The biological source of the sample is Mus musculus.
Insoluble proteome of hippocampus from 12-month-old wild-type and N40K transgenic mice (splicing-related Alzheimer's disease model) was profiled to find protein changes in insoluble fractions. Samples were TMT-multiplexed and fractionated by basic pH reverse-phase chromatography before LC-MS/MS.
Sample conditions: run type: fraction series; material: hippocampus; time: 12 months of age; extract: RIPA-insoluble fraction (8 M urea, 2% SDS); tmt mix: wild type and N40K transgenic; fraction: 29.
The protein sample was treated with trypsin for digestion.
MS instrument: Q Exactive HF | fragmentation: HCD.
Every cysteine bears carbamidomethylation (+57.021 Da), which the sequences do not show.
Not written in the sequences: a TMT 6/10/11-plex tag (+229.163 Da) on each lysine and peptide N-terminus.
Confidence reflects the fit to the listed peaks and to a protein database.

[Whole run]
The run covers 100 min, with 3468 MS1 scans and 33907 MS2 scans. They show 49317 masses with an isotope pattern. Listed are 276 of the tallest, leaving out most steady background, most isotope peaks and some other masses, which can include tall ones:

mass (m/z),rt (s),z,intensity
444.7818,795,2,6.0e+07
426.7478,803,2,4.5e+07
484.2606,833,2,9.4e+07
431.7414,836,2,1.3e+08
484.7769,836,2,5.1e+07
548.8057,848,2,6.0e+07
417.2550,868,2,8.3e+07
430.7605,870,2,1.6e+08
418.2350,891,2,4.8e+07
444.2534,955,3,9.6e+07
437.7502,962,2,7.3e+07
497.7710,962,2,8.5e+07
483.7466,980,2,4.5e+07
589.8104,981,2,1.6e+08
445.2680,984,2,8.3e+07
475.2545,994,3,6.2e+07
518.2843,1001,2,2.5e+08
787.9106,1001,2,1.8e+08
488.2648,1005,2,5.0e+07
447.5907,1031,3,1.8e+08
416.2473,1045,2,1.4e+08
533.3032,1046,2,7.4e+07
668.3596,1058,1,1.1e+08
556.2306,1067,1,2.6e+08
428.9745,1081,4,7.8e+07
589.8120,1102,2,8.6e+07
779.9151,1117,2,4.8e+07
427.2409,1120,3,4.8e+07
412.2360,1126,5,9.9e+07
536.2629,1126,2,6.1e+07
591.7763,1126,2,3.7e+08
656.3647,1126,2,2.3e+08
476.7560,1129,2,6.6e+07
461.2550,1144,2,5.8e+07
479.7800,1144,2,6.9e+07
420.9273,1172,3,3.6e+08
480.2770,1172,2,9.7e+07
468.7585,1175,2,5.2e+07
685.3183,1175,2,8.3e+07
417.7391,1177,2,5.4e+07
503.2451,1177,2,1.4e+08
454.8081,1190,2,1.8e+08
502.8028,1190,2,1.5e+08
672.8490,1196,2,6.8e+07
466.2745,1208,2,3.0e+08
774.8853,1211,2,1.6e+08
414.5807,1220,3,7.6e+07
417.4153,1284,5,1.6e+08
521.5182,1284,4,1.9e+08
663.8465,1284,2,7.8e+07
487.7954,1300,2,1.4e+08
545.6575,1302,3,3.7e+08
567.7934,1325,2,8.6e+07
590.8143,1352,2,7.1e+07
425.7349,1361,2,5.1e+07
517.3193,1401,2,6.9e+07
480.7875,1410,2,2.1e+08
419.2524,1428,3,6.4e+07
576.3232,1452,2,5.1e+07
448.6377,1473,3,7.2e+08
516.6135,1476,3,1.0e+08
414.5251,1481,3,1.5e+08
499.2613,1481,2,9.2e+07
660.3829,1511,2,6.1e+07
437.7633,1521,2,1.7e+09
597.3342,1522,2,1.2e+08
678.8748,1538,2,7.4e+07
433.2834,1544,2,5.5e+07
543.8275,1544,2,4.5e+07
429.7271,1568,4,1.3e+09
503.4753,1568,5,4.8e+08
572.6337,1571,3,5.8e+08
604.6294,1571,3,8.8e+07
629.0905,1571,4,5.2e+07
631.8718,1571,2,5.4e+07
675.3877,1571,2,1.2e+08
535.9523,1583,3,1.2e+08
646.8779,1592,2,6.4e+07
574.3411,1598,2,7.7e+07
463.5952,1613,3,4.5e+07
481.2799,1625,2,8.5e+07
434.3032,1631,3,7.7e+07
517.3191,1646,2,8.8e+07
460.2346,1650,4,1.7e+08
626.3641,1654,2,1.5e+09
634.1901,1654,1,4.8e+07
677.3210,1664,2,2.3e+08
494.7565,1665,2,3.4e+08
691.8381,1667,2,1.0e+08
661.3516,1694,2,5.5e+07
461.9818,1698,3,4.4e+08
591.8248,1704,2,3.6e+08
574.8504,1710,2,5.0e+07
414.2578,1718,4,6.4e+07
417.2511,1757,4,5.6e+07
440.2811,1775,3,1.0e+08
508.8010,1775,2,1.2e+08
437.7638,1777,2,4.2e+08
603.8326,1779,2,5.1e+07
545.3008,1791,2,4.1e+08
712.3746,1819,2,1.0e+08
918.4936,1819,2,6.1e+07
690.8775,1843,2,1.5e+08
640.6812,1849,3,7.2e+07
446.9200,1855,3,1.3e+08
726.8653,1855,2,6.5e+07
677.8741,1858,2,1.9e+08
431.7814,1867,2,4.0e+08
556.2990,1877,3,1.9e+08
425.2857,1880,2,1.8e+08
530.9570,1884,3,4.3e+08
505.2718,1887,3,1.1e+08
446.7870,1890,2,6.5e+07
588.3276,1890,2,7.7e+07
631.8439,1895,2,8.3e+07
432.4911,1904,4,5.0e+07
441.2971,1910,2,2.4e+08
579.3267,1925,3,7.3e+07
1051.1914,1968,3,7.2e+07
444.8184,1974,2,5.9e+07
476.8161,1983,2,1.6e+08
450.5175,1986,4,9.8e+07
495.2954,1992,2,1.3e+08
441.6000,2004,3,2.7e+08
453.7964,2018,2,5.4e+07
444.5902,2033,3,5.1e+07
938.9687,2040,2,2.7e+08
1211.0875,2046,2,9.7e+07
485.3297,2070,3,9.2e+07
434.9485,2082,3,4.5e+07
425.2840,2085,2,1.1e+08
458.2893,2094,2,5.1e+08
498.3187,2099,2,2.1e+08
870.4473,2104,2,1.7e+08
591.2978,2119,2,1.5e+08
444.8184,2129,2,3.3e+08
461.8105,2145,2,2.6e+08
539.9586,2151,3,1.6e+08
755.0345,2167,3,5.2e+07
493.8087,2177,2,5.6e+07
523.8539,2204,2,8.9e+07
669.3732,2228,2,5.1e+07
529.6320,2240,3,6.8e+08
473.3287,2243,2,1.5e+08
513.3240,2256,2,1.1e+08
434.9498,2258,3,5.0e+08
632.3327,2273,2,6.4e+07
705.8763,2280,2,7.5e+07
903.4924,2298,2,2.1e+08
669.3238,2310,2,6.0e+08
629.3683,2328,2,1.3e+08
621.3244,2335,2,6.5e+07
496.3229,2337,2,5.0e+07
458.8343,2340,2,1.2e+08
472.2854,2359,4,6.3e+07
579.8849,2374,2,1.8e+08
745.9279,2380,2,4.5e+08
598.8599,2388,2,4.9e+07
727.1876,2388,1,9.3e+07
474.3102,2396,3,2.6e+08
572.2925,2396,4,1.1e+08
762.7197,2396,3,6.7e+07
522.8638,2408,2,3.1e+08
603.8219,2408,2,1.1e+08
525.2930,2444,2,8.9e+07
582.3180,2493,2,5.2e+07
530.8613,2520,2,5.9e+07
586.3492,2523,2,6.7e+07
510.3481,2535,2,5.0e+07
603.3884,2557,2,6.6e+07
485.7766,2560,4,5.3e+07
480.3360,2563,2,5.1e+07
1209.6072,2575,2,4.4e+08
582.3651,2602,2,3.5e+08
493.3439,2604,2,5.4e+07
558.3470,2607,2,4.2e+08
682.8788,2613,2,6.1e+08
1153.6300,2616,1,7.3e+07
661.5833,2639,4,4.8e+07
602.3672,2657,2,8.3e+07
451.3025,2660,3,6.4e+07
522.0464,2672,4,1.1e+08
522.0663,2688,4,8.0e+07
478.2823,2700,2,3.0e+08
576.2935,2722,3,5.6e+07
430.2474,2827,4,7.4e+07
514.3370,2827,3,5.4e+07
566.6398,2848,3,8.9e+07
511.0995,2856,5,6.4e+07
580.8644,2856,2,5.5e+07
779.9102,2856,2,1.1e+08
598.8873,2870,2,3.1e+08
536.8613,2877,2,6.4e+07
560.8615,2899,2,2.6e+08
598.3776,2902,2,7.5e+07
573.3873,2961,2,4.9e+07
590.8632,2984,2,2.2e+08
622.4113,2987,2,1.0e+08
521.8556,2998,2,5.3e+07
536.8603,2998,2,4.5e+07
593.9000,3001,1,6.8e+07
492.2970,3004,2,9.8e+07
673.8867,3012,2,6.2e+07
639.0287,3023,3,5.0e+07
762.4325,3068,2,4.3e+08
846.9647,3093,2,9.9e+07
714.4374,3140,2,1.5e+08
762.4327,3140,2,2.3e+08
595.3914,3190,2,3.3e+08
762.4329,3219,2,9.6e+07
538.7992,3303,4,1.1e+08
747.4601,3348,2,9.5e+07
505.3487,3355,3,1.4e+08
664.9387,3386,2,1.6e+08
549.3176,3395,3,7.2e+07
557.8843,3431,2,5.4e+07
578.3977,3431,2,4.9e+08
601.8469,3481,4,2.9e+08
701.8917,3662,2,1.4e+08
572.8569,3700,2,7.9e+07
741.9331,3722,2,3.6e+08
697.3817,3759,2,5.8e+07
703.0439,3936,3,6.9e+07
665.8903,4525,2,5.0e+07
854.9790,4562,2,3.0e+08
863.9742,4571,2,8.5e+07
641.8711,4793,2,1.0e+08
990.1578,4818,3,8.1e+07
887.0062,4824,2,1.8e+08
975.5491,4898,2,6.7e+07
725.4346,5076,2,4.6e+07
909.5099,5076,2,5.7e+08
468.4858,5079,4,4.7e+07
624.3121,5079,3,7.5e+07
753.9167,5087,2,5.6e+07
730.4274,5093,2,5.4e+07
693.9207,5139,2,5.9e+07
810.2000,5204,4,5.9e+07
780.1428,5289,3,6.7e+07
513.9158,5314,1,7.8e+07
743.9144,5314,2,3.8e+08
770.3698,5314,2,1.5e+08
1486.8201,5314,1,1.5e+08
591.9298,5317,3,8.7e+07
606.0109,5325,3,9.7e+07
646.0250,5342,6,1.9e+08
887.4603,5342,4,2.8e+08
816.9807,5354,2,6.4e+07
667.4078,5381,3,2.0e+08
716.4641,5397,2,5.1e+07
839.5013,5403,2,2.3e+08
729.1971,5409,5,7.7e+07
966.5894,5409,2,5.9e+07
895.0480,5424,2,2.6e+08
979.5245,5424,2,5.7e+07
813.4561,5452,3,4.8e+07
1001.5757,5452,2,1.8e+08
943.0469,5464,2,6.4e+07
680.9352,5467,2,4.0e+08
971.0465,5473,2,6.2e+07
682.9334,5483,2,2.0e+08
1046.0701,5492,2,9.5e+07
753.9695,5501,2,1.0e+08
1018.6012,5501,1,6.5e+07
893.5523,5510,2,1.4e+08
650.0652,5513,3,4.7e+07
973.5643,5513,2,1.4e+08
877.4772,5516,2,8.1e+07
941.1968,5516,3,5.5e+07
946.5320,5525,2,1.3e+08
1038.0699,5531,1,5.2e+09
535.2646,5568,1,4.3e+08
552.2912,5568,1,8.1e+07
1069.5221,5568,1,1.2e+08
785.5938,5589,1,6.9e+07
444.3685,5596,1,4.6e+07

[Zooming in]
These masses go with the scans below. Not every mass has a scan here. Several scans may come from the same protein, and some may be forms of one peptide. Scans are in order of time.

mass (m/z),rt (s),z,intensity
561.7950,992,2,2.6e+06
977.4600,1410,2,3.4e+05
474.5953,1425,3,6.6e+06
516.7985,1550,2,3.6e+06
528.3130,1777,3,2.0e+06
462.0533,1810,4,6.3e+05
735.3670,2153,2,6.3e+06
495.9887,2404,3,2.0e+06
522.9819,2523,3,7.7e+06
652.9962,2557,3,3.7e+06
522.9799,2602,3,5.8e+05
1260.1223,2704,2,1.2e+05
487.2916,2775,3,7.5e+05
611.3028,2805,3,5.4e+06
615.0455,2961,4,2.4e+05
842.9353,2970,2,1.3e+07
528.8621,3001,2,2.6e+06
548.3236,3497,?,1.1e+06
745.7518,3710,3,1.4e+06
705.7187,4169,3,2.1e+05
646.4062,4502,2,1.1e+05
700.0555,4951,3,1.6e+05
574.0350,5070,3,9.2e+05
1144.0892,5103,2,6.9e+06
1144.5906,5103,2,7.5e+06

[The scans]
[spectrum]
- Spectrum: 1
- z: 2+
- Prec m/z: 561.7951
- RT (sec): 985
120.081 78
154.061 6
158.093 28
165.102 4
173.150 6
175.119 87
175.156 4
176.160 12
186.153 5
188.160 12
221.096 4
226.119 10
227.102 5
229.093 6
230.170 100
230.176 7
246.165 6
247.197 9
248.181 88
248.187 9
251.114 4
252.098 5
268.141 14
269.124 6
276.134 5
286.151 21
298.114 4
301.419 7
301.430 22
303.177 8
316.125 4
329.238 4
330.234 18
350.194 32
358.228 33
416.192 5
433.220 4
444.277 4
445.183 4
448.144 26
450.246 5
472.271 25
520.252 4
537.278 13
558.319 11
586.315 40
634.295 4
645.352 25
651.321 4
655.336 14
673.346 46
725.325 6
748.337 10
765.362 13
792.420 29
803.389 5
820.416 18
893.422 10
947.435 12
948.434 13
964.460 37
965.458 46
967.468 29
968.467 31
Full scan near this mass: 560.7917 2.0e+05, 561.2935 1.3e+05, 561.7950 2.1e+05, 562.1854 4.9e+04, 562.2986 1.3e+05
Possible sequences:
1. QNNSFQR (0.99)
Protein: Diacylglycerol kinase delta (Dgkd, E9PUQ8)
Explained peaks:
mz,ion
120.081,imm(F)
158.093,y1-NH3
175.119,y1
229.093,int. NN
230.170,intact tag
276.134,int. FQ
286.151,y2-NH3
298.114,int. NNS-H2O
303.177,y2
316.125,int. NNS
330.234,a1
358.228,b1
433.220,y3-NH3
444.277,a2
450.246,y3
472.271,b2
520.252,y4-NH3
537.278,y4
558.319,a3
586.315,b3
634.295,y5-NH3
645.352,a4
651.321,y5
655.336,b4-H2O
673.346,b4
748.337,y6-NH3
765.362,y6
792.420,a5
803.389,b5-NH3
820.416,b5

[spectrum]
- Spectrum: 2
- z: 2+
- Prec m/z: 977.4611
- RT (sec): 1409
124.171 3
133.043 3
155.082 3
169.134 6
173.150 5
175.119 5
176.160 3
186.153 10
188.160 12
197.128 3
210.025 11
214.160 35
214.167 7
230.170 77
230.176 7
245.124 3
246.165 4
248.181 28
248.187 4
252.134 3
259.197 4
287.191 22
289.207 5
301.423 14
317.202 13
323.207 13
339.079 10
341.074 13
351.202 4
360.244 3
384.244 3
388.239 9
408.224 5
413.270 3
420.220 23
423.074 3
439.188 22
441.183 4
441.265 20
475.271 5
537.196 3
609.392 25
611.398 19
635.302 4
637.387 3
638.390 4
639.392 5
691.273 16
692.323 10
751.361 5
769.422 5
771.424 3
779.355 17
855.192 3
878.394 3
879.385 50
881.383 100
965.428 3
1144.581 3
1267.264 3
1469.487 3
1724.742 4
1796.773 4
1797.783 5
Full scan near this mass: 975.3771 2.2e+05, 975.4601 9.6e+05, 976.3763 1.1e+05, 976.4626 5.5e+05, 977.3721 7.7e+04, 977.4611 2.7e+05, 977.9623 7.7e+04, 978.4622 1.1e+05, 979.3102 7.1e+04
Possible sequences:
1. SASCGSPLSGNTGEGTSR (0.90)
Protein: Ral guanine nucleotide dissociation stimulator-like 2 (Rgl2, Q61193)
Explained peaks:
mz,ion
133.043,imm(C(cam))
175.119,y1
230.170,intact tag
245.124,y2-NH3
289.207,a1
317.202,b1
360.244,a2
388.239,b2
420.220,y4
475.271,b3
635.302,b4
692.323,b5
751.361,a6
779.355,b6
878.394,y9
965.428,y10

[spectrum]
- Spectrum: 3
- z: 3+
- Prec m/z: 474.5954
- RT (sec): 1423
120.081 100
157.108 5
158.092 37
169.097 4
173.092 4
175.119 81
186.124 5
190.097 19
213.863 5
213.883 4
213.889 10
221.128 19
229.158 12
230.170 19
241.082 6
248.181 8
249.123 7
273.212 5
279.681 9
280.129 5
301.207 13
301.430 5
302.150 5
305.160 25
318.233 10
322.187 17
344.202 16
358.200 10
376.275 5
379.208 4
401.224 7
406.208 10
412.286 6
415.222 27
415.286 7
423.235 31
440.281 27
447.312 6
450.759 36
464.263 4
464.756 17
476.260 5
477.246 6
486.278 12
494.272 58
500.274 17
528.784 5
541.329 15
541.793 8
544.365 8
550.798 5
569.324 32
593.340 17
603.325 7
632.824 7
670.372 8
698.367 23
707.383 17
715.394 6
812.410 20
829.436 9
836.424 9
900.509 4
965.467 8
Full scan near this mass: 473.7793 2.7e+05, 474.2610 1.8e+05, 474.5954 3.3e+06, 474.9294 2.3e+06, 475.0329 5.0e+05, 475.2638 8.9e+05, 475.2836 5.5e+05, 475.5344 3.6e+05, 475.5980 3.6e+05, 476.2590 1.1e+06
Possible sequences:
1. AREENVATFR (0.99)
Protein: Neurexin-3 (Nrxn3, Q6P9K9)
Explained peaks:
mz,ion
120.081,imm(F)
157.108,y1-H2O
158.092,y1-NH3
173.092,int. AT
175.119,y1
221.128,int. TF-CO
229.158,b2^2
230.170,intact tag
249.123,int. TF
273.212,a1
301.207,b1
305.160,y2-NH3
322.187,y2
358.200,b4^2
406.208,y3-NH3
415.222,b5^2
423.235,y3
440.281,b2-NH3
464.756,b6^2
476.260,y4-H2O
477.246,y4-NH3
494.272,y4
500.274,b7^2
541.793,b8-H2O^2
550.798,b8^2
569.324,b3-NH3
593.340,y5
698.367,b4-NH3
707.383,y6
715.394,b4
812.410,b5-NH3
829.436,b5
836.424,y7
965.467,y8

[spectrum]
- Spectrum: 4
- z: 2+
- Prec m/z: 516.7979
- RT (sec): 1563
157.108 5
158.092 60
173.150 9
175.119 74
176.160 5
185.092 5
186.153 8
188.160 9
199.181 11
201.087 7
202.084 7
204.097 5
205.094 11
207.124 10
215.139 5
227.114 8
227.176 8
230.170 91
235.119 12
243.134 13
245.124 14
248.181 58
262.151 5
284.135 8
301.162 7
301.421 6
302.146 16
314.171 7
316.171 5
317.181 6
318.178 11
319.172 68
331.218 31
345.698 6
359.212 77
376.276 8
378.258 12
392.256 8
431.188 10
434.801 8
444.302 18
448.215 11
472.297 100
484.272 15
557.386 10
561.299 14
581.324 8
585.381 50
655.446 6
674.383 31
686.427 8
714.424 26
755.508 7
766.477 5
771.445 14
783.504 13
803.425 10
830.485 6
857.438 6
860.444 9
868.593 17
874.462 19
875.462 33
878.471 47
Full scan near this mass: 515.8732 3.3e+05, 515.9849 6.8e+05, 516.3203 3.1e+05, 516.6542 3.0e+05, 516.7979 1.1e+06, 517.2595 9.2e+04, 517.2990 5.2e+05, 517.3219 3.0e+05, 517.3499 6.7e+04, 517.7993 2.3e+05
Possible sequences:
1. ELIEGSR (0.99)
Protein: Microtubule-actin cross-linking factor 1, isoforms 1/2/3/4 (Macf1, Q9QXZ0) (or a close relative)
Explained peaks:
mz,ion
157.108,y1-H2O
158.092,y1-NH3
175.119,y1
199.181,int. LI-CO
215.139,int. IE-CO
227.176,int. LI
230.170,intact tag
243.134,int. IE
245.124,y2-NH3
262.151,y2
301.162,y3-H2O
302.146,y3-NH3
319.172,y3
331.218,a1
359.212,b1
431.188,y4-NH3
444.302,a2
448.215,y4
472.297,b2
557.386,a3
561.299,y5
585.381,b3
674.383,y6
686.427,a4
714.424,b4
771.445,b5

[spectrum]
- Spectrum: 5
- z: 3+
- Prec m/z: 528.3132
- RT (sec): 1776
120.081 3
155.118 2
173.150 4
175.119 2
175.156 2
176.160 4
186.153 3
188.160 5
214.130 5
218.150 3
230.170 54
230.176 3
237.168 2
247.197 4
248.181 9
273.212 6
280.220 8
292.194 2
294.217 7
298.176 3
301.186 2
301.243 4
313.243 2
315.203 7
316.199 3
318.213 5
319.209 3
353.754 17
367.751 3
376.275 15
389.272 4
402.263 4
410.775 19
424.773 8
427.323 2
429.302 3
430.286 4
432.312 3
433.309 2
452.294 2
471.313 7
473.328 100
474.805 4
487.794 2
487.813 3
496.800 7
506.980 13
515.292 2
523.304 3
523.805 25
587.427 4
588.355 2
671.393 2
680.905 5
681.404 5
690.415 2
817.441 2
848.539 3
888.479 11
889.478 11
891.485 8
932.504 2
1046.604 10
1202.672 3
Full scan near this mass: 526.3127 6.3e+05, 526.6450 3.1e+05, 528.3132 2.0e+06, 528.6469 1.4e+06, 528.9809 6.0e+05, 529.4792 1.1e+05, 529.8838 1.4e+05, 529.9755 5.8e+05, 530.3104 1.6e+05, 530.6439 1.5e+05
Possible sequences:
1. KFNM[+15.9949]DPK (0.99)
Protein: Cytohesin-1 (Cyth1, Q9QX11) (or a close relative)
Explained peaks:
mz,ion
120.081,imm(F)
230.170,intact tag
237.168,y2^2
294.217,b1^2
367.751,b2^2
376.275,y1
424.773,b3^2
473.328,y2
506.980,precursor-CH4SO^3
587.427,b1
588.355,y3
671.393,y4-CH4SO
848.539,b3
932.504,y6-CH4SO
1046.604,b5-CH4SO

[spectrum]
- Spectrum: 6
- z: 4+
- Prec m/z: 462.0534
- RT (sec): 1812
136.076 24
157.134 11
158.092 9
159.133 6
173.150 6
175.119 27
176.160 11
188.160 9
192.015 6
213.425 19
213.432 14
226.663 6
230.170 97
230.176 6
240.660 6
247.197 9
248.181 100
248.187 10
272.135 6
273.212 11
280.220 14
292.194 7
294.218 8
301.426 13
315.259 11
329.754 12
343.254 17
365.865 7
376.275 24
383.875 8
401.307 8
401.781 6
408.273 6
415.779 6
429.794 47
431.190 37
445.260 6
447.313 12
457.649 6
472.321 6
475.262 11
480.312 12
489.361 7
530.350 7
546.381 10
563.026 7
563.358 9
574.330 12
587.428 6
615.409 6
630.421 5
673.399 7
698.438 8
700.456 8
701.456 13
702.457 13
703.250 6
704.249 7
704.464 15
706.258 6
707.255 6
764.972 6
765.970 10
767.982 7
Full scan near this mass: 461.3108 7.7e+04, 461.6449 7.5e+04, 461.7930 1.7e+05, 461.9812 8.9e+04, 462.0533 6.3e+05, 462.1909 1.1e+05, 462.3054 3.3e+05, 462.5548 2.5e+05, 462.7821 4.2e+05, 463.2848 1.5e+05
Possible sequences:
1. KVEKVVVSNR (0.90)
Protein: Heat shock protein HSP 90-alpha (Hsp90aa1, P07901)
Explained peaks:
mz,ion
158.092,y1-NH3
175.119,y1
230.170,intact tag
272.135,y2-NH3
294.218,b1^2
408.273,b3^2
457.649,b6^3
475.262,y4
574.330,y5
587.428,b1
673.399,y6

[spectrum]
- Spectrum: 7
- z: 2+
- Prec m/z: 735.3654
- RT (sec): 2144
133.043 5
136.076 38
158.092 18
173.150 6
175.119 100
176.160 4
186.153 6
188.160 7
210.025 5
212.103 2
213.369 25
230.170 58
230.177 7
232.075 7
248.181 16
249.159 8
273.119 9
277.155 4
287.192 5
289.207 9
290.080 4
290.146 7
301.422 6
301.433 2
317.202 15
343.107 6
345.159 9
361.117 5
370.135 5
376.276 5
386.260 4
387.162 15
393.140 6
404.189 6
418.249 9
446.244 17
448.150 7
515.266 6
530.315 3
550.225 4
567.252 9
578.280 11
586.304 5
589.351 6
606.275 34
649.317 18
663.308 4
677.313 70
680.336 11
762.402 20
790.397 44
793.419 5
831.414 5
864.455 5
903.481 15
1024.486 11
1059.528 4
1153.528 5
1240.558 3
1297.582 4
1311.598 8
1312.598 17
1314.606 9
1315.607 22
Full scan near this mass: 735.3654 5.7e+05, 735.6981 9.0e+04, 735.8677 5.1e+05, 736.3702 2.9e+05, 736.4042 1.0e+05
Possible sequences:
1. SECAILYNDR (0.99)
Protein: Dual specificity calcium/calmodulin-dependent 3',5'-cyclic nucleotide phosphodiesterase 1B (Pde1b, Q01065)
Explained peaks:
mz,ion
133.043,imm(C(cam))
136.076,imm(Y)
158.092,y1-NH3
175.119,y1
230.170,intact tag
232.075,int. CA
249.159,int. LY-CO
273.119,y2-NH3
277.155,int. LY
289.207,a1
290.080,int. EC
290.146,y2
317.202,b1
343.107,int. ECA-H2O
345.159,int. CAI
361.117,int. ECA
387.162,y3-NH3
393.140,int. YND
404.189,y3
418.249,a2
446.244,b2
550.225,y4-NH3
567.252,y4
578.280,a3
606.275,b3
649.317,a4
663.308,y5-NH3
677.313,b4
680.336,y5
762.402,a5
790.397,b5
793.419,y6
864.455,y7
903.481,b6
1024.486,y8
1153.528,y9

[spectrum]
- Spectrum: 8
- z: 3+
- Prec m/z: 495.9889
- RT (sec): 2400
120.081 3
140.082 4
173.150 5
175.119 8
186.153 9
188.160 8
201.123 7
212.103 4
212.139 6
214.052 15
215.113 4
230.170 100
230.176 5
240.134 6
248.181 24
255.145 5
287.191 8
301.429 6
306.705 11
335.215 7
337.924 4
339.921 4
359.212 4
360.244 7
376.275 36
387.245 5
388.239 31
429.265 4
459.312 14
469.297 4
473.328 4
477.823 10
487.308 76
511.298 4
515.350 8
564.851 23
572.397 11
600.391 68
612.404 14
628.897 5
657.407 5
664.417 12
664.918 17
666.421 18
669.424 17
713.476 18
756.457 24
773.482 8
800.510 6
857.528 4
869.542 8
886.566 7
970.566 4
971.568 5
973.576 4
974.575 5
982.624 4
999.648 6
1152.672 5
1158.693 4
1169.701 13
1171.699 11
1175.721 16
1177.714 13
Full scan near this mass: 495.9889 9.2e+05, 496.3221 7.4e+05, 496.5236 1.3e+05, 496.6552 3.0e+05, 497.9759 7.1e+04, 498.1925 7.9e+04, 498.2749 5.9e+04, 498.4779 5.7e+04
Possible sequences:
1. GTVLLSGPRK (0.99)
Protein: Large ribosomal subunit protein eL18 (Rpl18, P35980)
Explained peaks:
mz,ion
201.123,int. TV
230.170,intact tag
287.191,b1
306.705,y3-NH3^2
335.215,y4-NH3^2
360.244,a2
376.275,y1
387.245,y5^2
388.239,b2
459.312,a3
469.297,b3-H2O
487.308,b3
515.350,y2-NH3
572.397,a4
600.391,b4
612.404,y3-NH3
669.424,y4-NH3
713.476,b5
756.457,y5-NH3
773.482,y5
800.510,b6
857.528,b7
869.542,y6-NH3
886.566,y6
982.624,y7-NH3
999.648,y7

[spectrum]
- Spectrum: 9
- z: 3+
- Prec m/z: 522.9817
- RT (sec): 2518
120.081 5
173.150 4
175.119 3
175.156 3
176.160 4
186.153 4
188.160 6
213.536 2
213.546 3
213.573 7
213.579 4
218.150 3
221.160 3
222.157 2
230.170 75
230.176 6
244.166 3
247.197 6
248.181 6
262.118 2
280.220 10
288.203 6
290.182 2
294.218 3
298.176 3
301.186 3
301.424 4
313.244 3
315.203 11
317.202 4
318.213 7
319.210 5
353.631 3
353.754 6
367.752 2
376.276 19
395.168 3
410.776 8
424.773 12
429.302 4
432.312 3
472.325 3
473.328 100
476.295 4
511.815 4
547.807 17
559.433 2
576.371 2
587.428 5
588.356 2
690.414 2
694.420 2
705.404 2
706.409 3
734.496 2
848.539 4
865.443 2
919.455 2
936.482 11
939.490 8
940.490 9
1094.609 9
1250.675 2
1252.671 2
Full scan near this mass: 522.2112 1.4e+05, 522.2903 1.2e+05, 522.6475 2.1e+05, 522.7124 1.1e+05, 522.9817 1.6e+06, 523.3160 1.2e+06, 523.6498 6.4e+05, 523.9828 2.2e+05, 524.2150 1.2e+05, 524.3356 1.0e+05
Compared with scan 5, this peptide measures about 15.99 Da lighter. Recurring here: that scan's b1, b1^2, b2^2, b3, b3^2, y1, y2 and y3.
Possible sequences:
1. KFNMDPK (0.99)
Protein: Cytohesin-1 (Cyth1, Q9QX11) (or a close relative)
Explained peaks:
mz,ion
120.081,imm(F)
230.170,intact tag
294.218,b1^2
367.752,b2^2
376.276,y1
424.773,b3^2
473.328,y2
547.807,b5^2
559.433,a1
587.428,b1
588.356,y3
734.496,b2
848.539,b3
1094.609,b5

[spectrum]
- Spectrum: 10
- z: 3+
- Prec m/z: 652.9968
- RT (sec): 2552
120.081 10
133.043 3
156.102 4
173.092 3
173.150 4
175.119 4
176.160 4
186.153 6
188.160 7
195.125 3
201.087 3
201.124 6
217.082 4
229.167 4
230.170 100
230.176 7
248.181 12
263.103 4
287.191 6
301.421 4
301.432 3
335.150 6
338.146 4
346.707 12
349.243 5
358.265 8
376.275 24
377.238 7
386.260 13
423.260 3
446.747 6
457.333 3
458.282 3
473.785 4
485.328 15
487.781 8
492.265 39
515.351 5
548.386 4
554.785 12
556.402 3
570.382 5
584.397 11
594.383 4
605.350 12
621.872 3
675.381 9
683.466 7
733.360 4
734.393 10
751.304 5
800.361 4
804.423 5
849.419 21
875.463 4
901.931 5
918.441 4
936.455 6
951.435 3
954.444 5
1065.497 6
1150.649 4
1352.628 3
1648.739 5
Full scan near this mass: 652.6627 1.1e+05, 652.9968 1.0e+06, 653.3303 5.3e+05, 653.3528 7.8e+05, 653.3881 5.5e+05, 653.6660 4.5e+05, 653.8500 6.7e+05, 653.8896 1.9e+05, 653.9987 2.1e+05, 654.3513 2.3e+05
Possible sequences:
1. FDIEDSEAECRK (0.99)
Protein: Microtubule-actin cross-linking factor 1, isoforms 1/2/3/4 (Macf1, Q9QXZ0)
Explained peaks:
mz,ion
120.081,imm(F)
133.043,imm(C(cam))
230.170,intact tag
346.707,y3^2
349.243,a1
358.265,y1-H2O
376.275,y1
377.238,b1
446.747,y5^2
492.265,b2
515.351,y2-NH3
554.785,y7^2
605.350,b3
675.381,y3-NH3
733.360,y10^2
734.393,b4
804.423,y4-NH3
849.419,b5
875.463,y5-NH3
918.441,b6-H2O
936.455,b6
1065.497,b7
1352.628,y9

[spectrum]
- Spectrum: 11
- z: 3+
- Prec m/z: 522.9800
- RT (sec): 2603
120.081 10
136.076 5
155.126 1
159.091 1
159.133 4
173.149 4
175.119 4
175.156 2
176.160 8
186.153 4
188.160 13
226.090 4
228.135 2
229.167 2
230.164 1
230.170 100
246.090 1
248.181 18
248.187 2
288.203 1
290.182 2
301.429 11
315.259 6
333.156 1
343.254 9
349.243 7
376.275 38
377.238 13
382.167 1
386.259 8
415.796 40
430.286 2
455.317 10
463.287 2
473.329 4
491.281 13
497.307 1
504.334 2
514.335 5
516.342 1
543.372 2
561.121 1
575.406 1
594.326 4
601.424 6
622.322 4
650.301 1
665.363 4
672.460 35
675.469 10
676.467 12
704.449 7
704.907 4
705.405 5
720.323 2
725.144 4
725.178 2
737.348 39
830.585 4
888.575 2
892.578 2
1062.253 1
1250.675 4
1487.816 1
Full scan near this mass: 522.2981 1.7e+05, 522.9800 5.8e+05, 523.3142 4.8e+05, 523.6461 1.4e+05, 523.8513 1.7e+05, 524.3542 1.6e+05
Possible sequences:
1. FNMDPKK (0.60)
2. anything else (0.40)
Protein: Cytohesin-1 (Cyth1, Q9QX11) (or a close relative), if the peptide is right
Explained peaks:
mz,ion
120.081,imm(F)
230.170,intact tag
349.243,a1
376.275,y1
377.238,b1
415.796,y3^2
463.287,a2
491.281,b2
594.326,a3
622.322,b3
720.323,b4-NH3
737.348,b4
830.585,y3

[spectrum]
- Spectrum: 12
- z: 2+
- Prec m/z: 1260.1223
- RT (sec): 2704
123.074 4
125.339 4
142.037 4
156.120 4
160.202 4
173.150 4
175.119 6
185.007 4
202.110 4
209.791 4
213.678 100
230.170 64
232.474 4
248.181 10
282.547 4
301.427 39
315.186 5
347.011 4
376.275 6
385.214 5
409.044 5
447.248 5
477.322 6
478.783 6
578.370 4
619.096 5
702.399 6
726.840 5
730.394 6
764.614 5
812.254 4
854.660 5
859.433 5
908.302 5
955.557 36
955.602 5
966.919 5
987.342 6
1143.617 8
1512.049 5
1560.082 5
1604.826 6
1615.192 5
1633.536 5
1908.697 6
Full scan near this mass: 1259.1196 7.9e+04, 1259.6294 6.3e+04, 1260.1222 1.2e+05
Possible sequences: unknown

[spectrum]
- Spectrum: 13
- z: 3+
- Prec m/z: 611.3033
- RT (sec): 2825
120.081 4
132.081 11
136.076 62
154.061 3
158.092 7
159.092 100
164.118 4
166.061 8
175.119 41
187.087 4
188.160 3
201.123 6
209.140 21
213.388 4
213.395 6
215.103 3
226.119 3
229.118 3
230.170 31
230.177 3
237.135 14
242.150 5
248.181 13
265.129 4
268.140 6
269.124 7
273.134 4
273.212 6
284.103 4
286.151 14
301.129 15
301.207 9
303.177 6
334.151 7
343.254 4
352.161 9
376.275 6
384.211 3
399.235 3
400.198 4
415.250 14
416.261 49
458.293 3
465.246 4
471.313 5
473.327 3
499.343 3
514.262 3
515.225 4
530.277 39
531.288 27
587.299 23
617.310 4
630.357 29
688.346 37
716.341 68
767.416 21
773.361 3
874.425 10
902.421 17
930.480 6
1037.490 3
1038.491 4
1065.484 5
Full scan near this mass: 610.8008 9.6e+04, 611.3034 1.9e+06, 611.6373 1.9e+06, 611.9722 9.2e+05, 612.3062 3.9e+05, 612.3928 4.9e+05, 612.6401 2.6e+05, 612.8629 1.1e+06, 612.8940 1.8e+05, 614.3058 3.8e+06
Possible sequences:
1. ANDGEWYHVDIQR (0.99)
Protein: Neurexin-3 (Nrxn3, Q6P9K9)
Explained peaks:
mz,ion
136.076,imm(Y)
158.092,y1-NH3
159.092,imm(W)
175.119,y1
201.123,int. DI-CO
209.140,int. HV-CO
215.103,int. VD
229.118,int. DI
230.170,intact tag
237.135,int. HV
242.150,int. IQ
273.134,int. YH-CO
273.212,a1
286.151,y2-NH3
301.129,int. YH
301.207,b1
303.177,y2
352.161,int. HVD
384.211,y6^2
399.235,y3-NH3
400.198,int. YHV
415.250,b2
416.261,y3
465.246,int. HVDI
514.262,y4-NH3
515.225,int. YHVD
530.277,b3
531.288,y4
587.299,b4
630.357,y5
688.346,a5
716.341,b5
767.416,y6
874.425,a6
902.421,b6
930.480,y7
1037.490,a7
1038.491,a7 isotope
1065.484,b7

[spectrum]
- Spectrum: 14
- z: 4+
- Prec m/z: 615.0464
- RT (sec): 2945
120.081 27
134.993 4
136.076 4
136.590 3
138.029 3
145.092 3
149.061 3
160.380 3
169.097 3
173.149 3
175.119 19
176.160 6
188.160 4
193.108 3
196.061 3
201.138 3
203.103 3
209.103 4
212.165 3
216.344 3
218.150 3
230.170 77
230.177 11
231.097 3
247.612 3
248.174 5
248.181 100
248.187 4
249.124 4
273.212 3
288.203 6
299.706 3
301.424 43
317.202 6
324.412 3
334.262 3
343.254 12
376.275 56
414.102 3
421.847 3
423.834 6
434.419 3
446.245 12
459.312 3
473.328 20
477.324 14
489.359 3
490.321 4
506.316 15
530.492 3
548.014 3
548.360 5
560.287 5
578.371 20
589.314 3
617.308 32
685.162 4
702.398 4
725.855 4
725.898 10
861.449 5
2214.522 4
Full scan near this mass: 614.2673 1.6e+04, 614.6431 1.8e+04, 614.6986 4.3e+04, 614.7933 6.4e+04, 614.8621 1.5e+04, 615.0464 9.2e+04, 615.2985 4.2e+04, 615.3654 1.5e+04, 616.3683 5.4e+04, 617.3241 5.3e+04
Possible sequences: no peptide assigned

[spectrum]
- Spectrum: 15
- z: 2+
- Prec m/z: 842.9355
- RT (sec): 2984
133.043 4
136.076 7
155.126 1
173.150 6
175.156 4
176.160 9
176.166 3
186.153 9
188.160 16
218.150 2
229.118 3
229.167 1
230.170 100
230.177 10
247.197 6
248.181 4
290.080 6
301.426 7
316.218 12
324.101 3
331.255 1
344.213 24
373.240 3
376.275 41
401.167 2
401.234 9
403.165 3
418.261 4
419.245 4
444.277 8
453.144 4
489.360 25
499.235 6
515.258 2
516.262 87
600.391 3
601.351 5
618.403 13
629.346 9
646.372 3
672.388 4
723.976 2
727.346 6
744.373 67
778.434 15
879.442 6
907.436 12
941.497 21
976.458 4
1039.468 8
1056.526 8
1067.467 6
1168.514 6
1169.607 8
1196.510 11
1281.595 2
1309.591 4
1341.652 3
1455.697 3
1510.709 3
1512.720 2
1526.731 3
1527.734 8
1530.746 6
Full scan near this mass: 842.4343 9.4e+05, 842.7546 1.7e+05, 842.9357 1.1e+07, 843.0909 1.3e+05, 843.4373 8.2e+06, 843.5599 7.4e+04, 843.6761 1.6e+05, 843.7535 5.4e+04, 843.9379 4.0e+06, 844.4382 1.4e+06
Possible sequences:
1. NGDIDYCELK (0.99)
Protein: Neurexin-3 (Nrxn3, Q6P9K9)
Explained peaks:
mz,ion
133.043,imm(C(cam))
136.076,imm(Y)
229.118,int. DI
230.170,intact tag
290.080,int. CE
316.218,a1
324.101,int. YC
344.213,b1
373.240,a2
376.275,y1
401.167,int. GDID
401.234,b2
403.165,int. CEL
453.144,int. YCE
489.360,y2
499.235,b3-NH3
516.262,b3
600.391,y3-H2O
601.351,a4
618.403,y3
629.346,b4
727.346,b5-NH3
744.373,b5
778.434,y4
879.442,a6
907.436,b6
941.497,y5
1039.468,a7
1056.526,y6
1067.467,b7
1168.514,a8
1169.607,y7
1196.510,b8
1281.595,a9
1309.591,b9
1341.652,y9

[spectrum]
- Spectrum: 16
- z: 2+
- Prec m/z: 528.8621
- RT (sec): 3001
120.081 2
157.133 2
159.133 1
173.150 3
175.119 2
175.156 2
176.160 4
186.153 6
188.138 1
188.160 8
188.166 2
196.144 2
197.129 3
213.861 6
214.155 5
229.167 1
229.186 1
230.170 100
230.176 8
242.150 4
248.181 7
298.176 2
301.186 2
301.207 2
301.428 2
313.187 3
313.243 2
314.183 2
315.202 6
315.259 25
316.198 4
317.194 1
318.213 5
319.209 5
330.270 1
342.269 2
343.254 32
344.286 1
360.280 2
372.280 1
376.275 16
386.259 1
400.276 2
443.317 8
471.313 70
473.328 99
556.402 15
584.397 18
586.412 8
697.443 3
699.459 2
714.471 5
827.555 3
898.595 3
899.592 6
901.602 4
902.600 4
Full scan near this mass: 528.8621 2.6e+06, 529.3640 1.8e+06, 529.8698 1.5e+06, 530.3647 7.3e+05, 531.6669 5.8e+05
Possible sequences: unknown

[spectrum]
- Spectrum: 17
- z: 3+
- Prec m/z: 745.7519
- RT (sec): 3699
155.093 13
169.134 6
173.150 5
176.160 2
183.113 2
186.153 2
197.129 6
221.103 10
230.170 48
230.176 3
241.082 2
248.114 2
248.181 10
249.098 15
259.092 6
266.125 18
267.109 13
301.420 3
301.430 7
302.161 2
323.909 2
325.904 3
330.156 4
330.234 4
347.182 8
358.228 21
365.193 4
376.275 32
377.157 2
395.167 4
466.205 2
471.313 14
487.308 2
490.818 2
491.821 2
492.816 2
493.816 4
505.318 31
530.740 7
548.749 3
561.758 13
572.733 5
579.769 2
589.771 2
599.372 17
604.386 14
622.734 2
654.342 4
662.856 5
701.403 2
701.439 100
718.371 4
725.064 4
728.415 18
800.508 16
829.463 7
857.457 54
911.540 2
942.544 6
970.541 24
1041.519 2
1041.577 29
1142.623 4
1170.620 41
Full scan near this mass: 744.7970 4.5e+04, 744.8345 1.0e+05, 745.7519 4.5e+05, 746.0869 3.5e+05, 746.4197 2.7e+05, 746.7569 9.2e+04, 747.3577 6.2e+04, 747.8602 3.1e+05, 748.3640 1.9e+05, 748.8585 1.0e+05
Possible sequences:
1. QLQEELAEHQVPVEK (0.99)
Protein: Microtubule-actin cross-linking factor 1, isoforms 1/2/3/4 (Macf1, Q9QXZ0)
Explained peaks:
mz,ion
169.134,int. VP-CO
197.129,int. VP
230.170,intact tag
241.082,int. EE-H2O
249.098,int. EH-H2O
259.092,int. EE
266.125,int. HQ
267.109,int. EH
330.234,a1
358.228,b1
365.193,int. HQV
376.275,y1
377.157,int. EHQ-H2O
395.167,int. EHQ
466.205,int. AEHQ
471.313,b2
487.308,y2-H2O
505.318,y2
599.372,b3
604.386,y3
654.342,b9^2
701.439,y4
718.371,b10^2
728.415,b4
800.508,y5
829.463,a5
857.457,b5
911.540,y6-NH3
942.544,a6
970.541,b6
1041.577,b7
1142.623,a8
1170.620,b8

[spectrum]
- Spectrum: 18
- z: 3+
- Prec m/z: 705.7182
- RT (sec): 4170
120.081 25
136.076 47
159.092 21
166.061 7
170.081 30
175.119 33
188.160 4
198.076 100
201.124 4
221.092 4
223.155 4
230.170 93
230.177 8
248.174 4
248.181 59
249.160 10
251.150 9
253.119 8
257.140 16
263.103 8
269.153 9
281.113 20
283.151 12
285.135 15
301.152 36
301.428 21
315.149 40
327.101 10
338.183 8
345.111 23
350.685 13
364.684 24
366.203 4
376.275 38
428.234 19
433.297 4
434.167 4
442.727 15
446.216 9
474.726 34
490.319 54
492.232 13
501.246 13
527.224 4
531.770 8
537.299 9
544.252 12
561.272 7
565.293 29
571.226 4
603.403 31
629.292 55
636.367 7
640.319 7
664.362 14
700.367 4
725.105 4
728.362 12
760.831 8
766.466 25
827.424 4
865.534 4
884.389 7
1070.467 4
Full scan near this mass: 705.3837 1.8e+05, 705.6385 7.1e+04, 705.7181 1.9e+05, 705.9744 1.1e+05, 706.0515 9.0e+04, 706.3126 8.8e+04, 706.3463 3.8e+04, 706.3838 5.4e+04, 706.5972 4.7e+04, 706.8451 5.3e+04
Possible sequences:
1. M[+15.9949]DHVYGLSTVYLNK with an M+1 precursor (0.99)
Protein: Microtubule-actin cross-linking factor 1, isoforms 1/2/3/4 (Macf1, Q9QXZ0)
Explained peaks:
mz,ion
136.076,imm(Y)
230.170,intact tag
315.149,b3^2
364.684,b4^2
376.275,y1
428.234,b2-CH4SO
446.216,b5^2
474.726,b6^2
490.319,y2
492.232,b2
565.293,b3-CH4SO
603.403,y3
629.292,b3
664.362,b4-CH4SO
700.367,a4
728.362,b4
766.466,y4
827.424,b5-CH4SO
865.534,y5

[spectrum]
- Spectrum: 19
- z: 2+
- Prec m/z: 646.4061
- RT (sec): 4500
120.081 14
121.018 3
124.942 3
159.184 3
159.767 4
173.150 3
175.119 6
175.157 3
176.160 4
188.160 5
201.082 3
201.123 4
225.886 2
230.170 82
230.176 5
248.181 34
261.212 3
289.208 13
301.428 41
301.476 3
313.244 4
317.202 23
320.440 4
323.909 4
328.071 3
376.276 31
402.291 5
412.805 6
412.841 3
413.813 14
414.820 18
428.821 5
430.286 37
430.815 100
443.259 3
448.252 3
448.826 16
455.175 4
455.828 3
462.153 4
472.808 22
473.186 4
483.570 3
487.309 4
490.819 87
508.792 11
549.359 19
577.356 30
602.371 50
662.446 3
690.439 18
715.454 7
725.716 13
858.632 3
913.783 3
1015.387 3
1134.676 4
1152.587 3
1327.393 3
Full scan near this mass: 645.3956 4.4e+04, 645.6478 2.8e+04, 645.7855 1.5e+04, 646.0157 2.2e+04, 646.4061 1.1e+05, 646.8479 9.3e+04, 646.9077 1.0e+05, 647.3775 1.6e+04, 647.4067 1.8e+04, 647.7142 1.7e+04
Possible sequences:
1. SLFLPEK (0.85)
2. anything else (0.15)
Protein: Sulfhydryl oxidase 2 (Qsox2, Q3TMX7)
Explained peaks:
mz,ion
120.081,imm(F)
230.170,intact tag
289.208,a1
317.202,b1
376.276,y1
402.291,a2
430.286,b2
487.309,y2-H2O
549.359,a3
577.356,b3
602.371,y3
662.446,a4
690.439,b4
715.454,y4

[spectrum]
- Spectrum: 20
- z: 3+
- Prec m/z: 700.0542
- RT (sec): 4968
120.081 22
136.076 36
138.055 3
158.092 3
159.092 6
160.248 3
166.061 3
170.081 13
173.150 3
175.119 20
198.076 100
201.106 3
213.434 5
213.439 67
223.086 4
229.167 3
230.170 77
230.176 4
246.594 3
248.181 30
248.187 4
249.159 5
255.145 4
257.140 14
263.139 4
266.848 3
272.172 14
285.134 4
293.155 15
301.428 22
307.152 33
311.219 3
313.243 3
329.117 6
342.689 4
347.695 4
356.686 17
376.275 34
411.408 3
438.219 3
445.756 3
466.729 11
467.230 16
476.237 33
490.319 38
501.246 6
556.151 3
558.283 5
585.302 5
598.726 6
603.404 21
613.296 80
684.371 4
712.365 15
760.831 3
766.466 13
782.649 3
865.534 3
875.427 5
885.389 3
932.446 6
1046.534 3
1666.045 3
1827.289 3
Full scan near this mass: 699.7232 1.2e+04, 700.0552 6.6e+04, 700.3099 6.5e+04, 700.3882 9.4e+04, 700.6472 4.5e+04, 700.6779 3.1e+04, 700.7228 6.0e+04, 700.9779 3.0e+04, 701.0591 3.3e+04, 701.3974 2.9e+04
Possible sequences:
1. MDHVYGLSTVYLNK (0.99)
Protein: Microtubule-actin cross-linking factor 1, isoforms 1/2/3/4 (Macf1, Q9QXZ0)
Explained peaks:
mz,ion
136.076,imm(Y)
230.170,intact tag
307.152,b3^2
356.686,b4^2
376.275,y1
438.219,b5^2
466.729,b6^2
476.237,b2
490.319,y2
585.302,a3
603.404,y3
613.296,b3
684.371,a4
712.365,b4
766.466,y4
865.534,y5
875.427,b5
932.446,b6

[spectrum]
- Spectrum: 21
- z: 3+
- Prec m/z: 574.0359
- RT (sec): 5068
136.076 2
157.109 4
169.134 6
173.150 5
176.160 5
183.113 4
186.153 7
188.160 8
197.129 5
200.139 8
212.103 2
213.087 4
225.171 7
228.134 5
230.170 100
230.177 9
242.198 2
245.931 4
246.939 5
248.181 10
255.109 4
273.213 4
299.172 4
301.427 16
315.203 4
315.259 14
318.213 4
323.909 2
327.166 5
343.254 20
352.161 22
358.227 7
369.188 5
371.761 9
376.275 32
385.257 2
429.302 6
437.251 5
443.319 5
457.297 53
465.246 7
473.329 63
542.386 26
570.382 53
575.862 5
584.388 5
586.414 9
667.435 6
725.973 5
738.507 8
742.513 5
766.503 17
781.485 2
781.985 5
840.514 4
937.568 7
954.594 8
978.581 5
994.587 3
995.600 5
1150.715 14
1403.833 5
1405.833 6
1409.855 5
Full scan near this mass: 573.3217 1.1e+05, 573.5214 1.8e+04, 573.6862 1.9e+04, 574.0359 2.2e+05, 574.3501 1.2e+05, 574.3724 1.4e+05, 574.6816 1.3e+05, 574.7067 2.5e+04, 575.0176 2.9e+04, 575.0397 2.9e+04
Possible sequences:
1. LNLPVPDRIPK (0.99)
Protein: Cilia- and flagella-associated protein 97 (Cfap97, Q6ZPR1)
Explained peaks:
mz,ion
169.134,int. PV-CO
197.129,int. PV
200.139,int. NL-CO
213.087,int. PD
228.134,int. NL
230.170,intact tag
315.259,a1
343.254,b1
369.188,int. PDR
371.761,y4^2
376.275,y1
429.302,a2
457.297,b2
473.329,y2
542.386,a3
570.382,b3
575.862,y8^2
586.414,y3
667.435,b4
738.507,a5
742.513,y4
766.503,b5
840.514,y5-NH3
937.568,y6-NH3
954.594,y6
978.581,b7
1150.715,y8

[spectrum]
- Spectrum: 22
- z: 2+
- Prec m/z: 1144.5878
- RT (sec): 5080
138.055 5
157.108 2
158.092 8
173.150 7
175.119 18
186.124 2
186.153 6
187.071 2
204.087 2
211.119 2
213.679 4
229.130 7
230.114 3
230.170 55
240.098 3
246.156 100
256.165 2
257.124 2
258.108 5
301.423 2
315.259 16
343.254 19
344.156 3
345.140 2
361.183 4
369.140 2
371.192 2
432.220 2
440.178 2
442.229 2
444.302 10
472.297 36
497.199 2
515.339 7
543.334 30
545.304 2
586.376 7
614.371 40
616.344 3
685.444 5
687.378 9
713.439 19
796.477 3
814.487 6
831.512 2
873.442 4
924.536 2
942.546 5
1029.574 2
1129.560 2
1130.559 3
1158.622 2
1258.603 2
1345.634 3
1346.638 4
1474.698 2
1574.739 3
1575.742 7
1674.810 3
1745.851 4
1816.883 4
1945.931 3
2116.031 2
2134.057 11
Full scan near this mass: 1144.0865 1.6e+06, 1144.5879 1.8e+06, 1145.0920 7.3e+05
Possible sequences:
1. LEAAVTQSEQQGEAALADAR with an M+1 precursor (0.50)
2. LEAAVTQSEQQ[+0.9840]GEAALADAR (0.20)
3. LEAAVTQSEQ[+0.9840]QGEAALADAR (0.15)
Protein: Keratin, type II cuticular Hb6 (Krt86, P97861) (or a close relative), a common contaminant
Explained peaks under the best match:
mz,ion
157.108,y1-H2O
158.092,y1-NH3
175.119,y1
187.071,int. GE
229.130,y2-NH3
230.114,int. TQ
230.170,intact tag
240.098,int. EQ-H2O
246.156,y2
256.165,int. AAL
257.124,int. QQ
258.108,int. EQ
315.259,a1
343.254,b1
344.156,y3-NH3
345.140,int. QSE
361.183,y3
371.192,int. EAAV
432.220,y4
444.302,a2
472.297,b2
515.339,a3
543.334,b3
545.304,y5
586.376,a4
614.371,b4
616.344,y6
685.444,a5
687.378,y7
713.439,b5
796.477,b6-H2O
814.487,b6
873.442,y9
924.536,b7-H2O
942.546,b7
1029.574,b8
1129.560,y11
1130.559,y11 isotope
1158.622,b9
1258.603,y12
1345.634,y13
1346.638,y13 isotope
1574.739,y15
1575.742,y15 isotope

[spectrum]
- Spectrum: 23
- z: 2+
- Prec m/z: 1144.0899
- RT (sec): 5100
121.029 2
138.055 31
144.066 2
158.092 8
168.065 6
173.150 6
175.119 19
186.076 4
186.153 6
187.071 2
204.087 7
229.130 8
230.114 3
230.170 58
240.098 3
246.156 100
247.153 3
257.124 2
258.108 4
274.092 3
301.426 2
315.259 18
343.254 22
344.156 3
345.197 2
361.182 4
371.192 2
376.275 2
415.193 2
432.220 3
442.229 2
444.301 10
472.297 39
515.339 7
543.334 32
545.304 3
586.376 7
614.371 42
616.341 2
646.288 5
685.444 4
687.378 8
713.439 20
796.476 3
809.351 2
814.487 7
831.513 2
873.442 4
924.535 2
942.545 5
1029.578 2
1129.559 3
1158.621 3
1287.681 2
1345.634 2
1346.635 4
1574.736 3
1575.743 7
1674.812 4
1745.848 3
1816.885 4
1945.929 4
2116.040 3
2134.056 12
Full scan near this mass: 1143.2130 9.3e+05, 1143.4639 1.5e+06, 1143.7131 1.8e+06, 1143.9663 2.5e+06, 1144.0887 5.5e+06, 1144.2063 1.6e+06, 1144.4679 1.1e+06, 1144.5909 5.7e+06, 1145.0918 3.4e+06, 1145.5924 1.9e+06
Possible sequences:
1. LEAAVTQSEQQGEAALADAR (0.99)
Protein: Keratin, type II cuticular Hb6 (Krt86, P97861) (or a close relative), a common contaminant
Explained peaks:
mz,ion
158.092,y1-NH3
175.119,y1
187.071,int. GE
229.130,y2-NH3
230.114,int. TQ
230.170,intact tag
240.098,int. EQ-H2O
246.156,y2
257.124,int. QQ
258.108,int. EQ
315.259,a1
343.254,b1
344.156,y3-NH3
361.182,y3
371.192,int. EAAV
415.193,y4-NH3
432.220,y4
444.301,a2
472.297,b2
515.339,a3
543.334,b3
545.304,y5
586.376,a4
614.371,b4
616.341,y6
685.444,a5
687.378,y7
713.439,b5
796.476,b6-H2O
814.487,b6
873.442,y9
924.535,b7-H2O
942.545,b7
1029.578,b8
1129.559,y11
1158.621,b9
1345.634,y13
1574.736,y15

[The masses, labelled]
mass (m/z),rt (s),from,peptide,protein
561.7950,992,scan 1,QNNSFQR,Dgkd
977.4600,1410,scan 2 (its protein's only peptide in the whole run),SASCGSPLSGNTGEGTSR,Rgl2 (rests on one peptide)
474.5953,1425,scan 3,AREENVATFR,Nrxn3
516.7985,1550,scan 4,ELIEGSR,Macf1 (or a close relative)
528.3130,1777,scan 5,KFNM[+15.9949]DPK,Cyth1 (or a close relative)
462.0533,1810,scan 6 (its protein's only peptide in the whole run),KVEKVVVSNR,Hsp90aa1 (rests on one peptide)
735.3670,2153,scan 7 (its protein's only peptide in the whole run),SECAILYNDR,Pde1b (rests on one peptide)
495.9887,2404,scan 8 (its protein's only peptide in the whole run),GTVLLSGPRK,Rpl18 (rests on one peptide)
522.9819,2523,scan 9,KFNMDPK,Cyth1 (or a close relative)
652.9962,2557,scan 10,FDIEDSEAECRK,Macf1
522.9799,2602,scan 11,FNMDPKK (uncertain),"Cyth1 (or a close relative), if the peptide is right"
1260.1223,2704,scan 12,unlabelled,-
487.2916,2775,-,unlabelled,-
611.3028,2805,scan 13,ANDGEWYHVDIQR,Nrxn3
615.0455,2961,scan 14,unlabelled,-
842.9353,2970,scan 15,NGDIDYCELK,Nrxn3
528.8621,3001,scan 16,unlabelled,-
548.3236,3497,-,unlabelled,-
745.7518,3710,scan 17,QLQEELAEHQVPVEK,Macf1
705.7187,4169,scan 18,M[+15.9949]DHVYGLSTVYLNK with an M+1 precursor,Macf1
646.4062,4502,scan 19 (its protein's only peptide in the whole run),SLFLPEK,Qsox2 (rests on one peptide)
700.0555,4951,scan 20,MDHVYGLSTVYLNK,Macf1
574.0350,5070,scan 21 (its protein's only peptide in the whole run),LNLPVPDRIPK,Cfap97 (rests on one peptide)
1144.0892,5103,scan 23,LEAAVTQSEQQGEAALADAR,"Krt86 (or a close relative), a contaminant"
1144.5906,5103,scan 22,LEAAVTQSEQQGEAALADAR with an M+1 precursor (modification uncertain),"Krt86 (or a close relative), a contaminant"

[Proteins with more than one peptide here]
- Scans 3, 13 and 15: 3 peptides of Neurexin-3 (Nrxn3, Q6P9K9). These scans cover residues 253-262, 537-549 and 851-860 of its 1571 residues.
- Scans 4, 10, 17, 18 and 20: 4 peptides of Microtubule-actin cross-linking factor 1, isoforms 1/2/3/4 (Macf1, Q9QXZ0). These scans cover residues 1142-1155, 4008-4022, 5138-5149 and 6683-6689 of its 7354 residues. 1 of the peptides could also come from a close relative.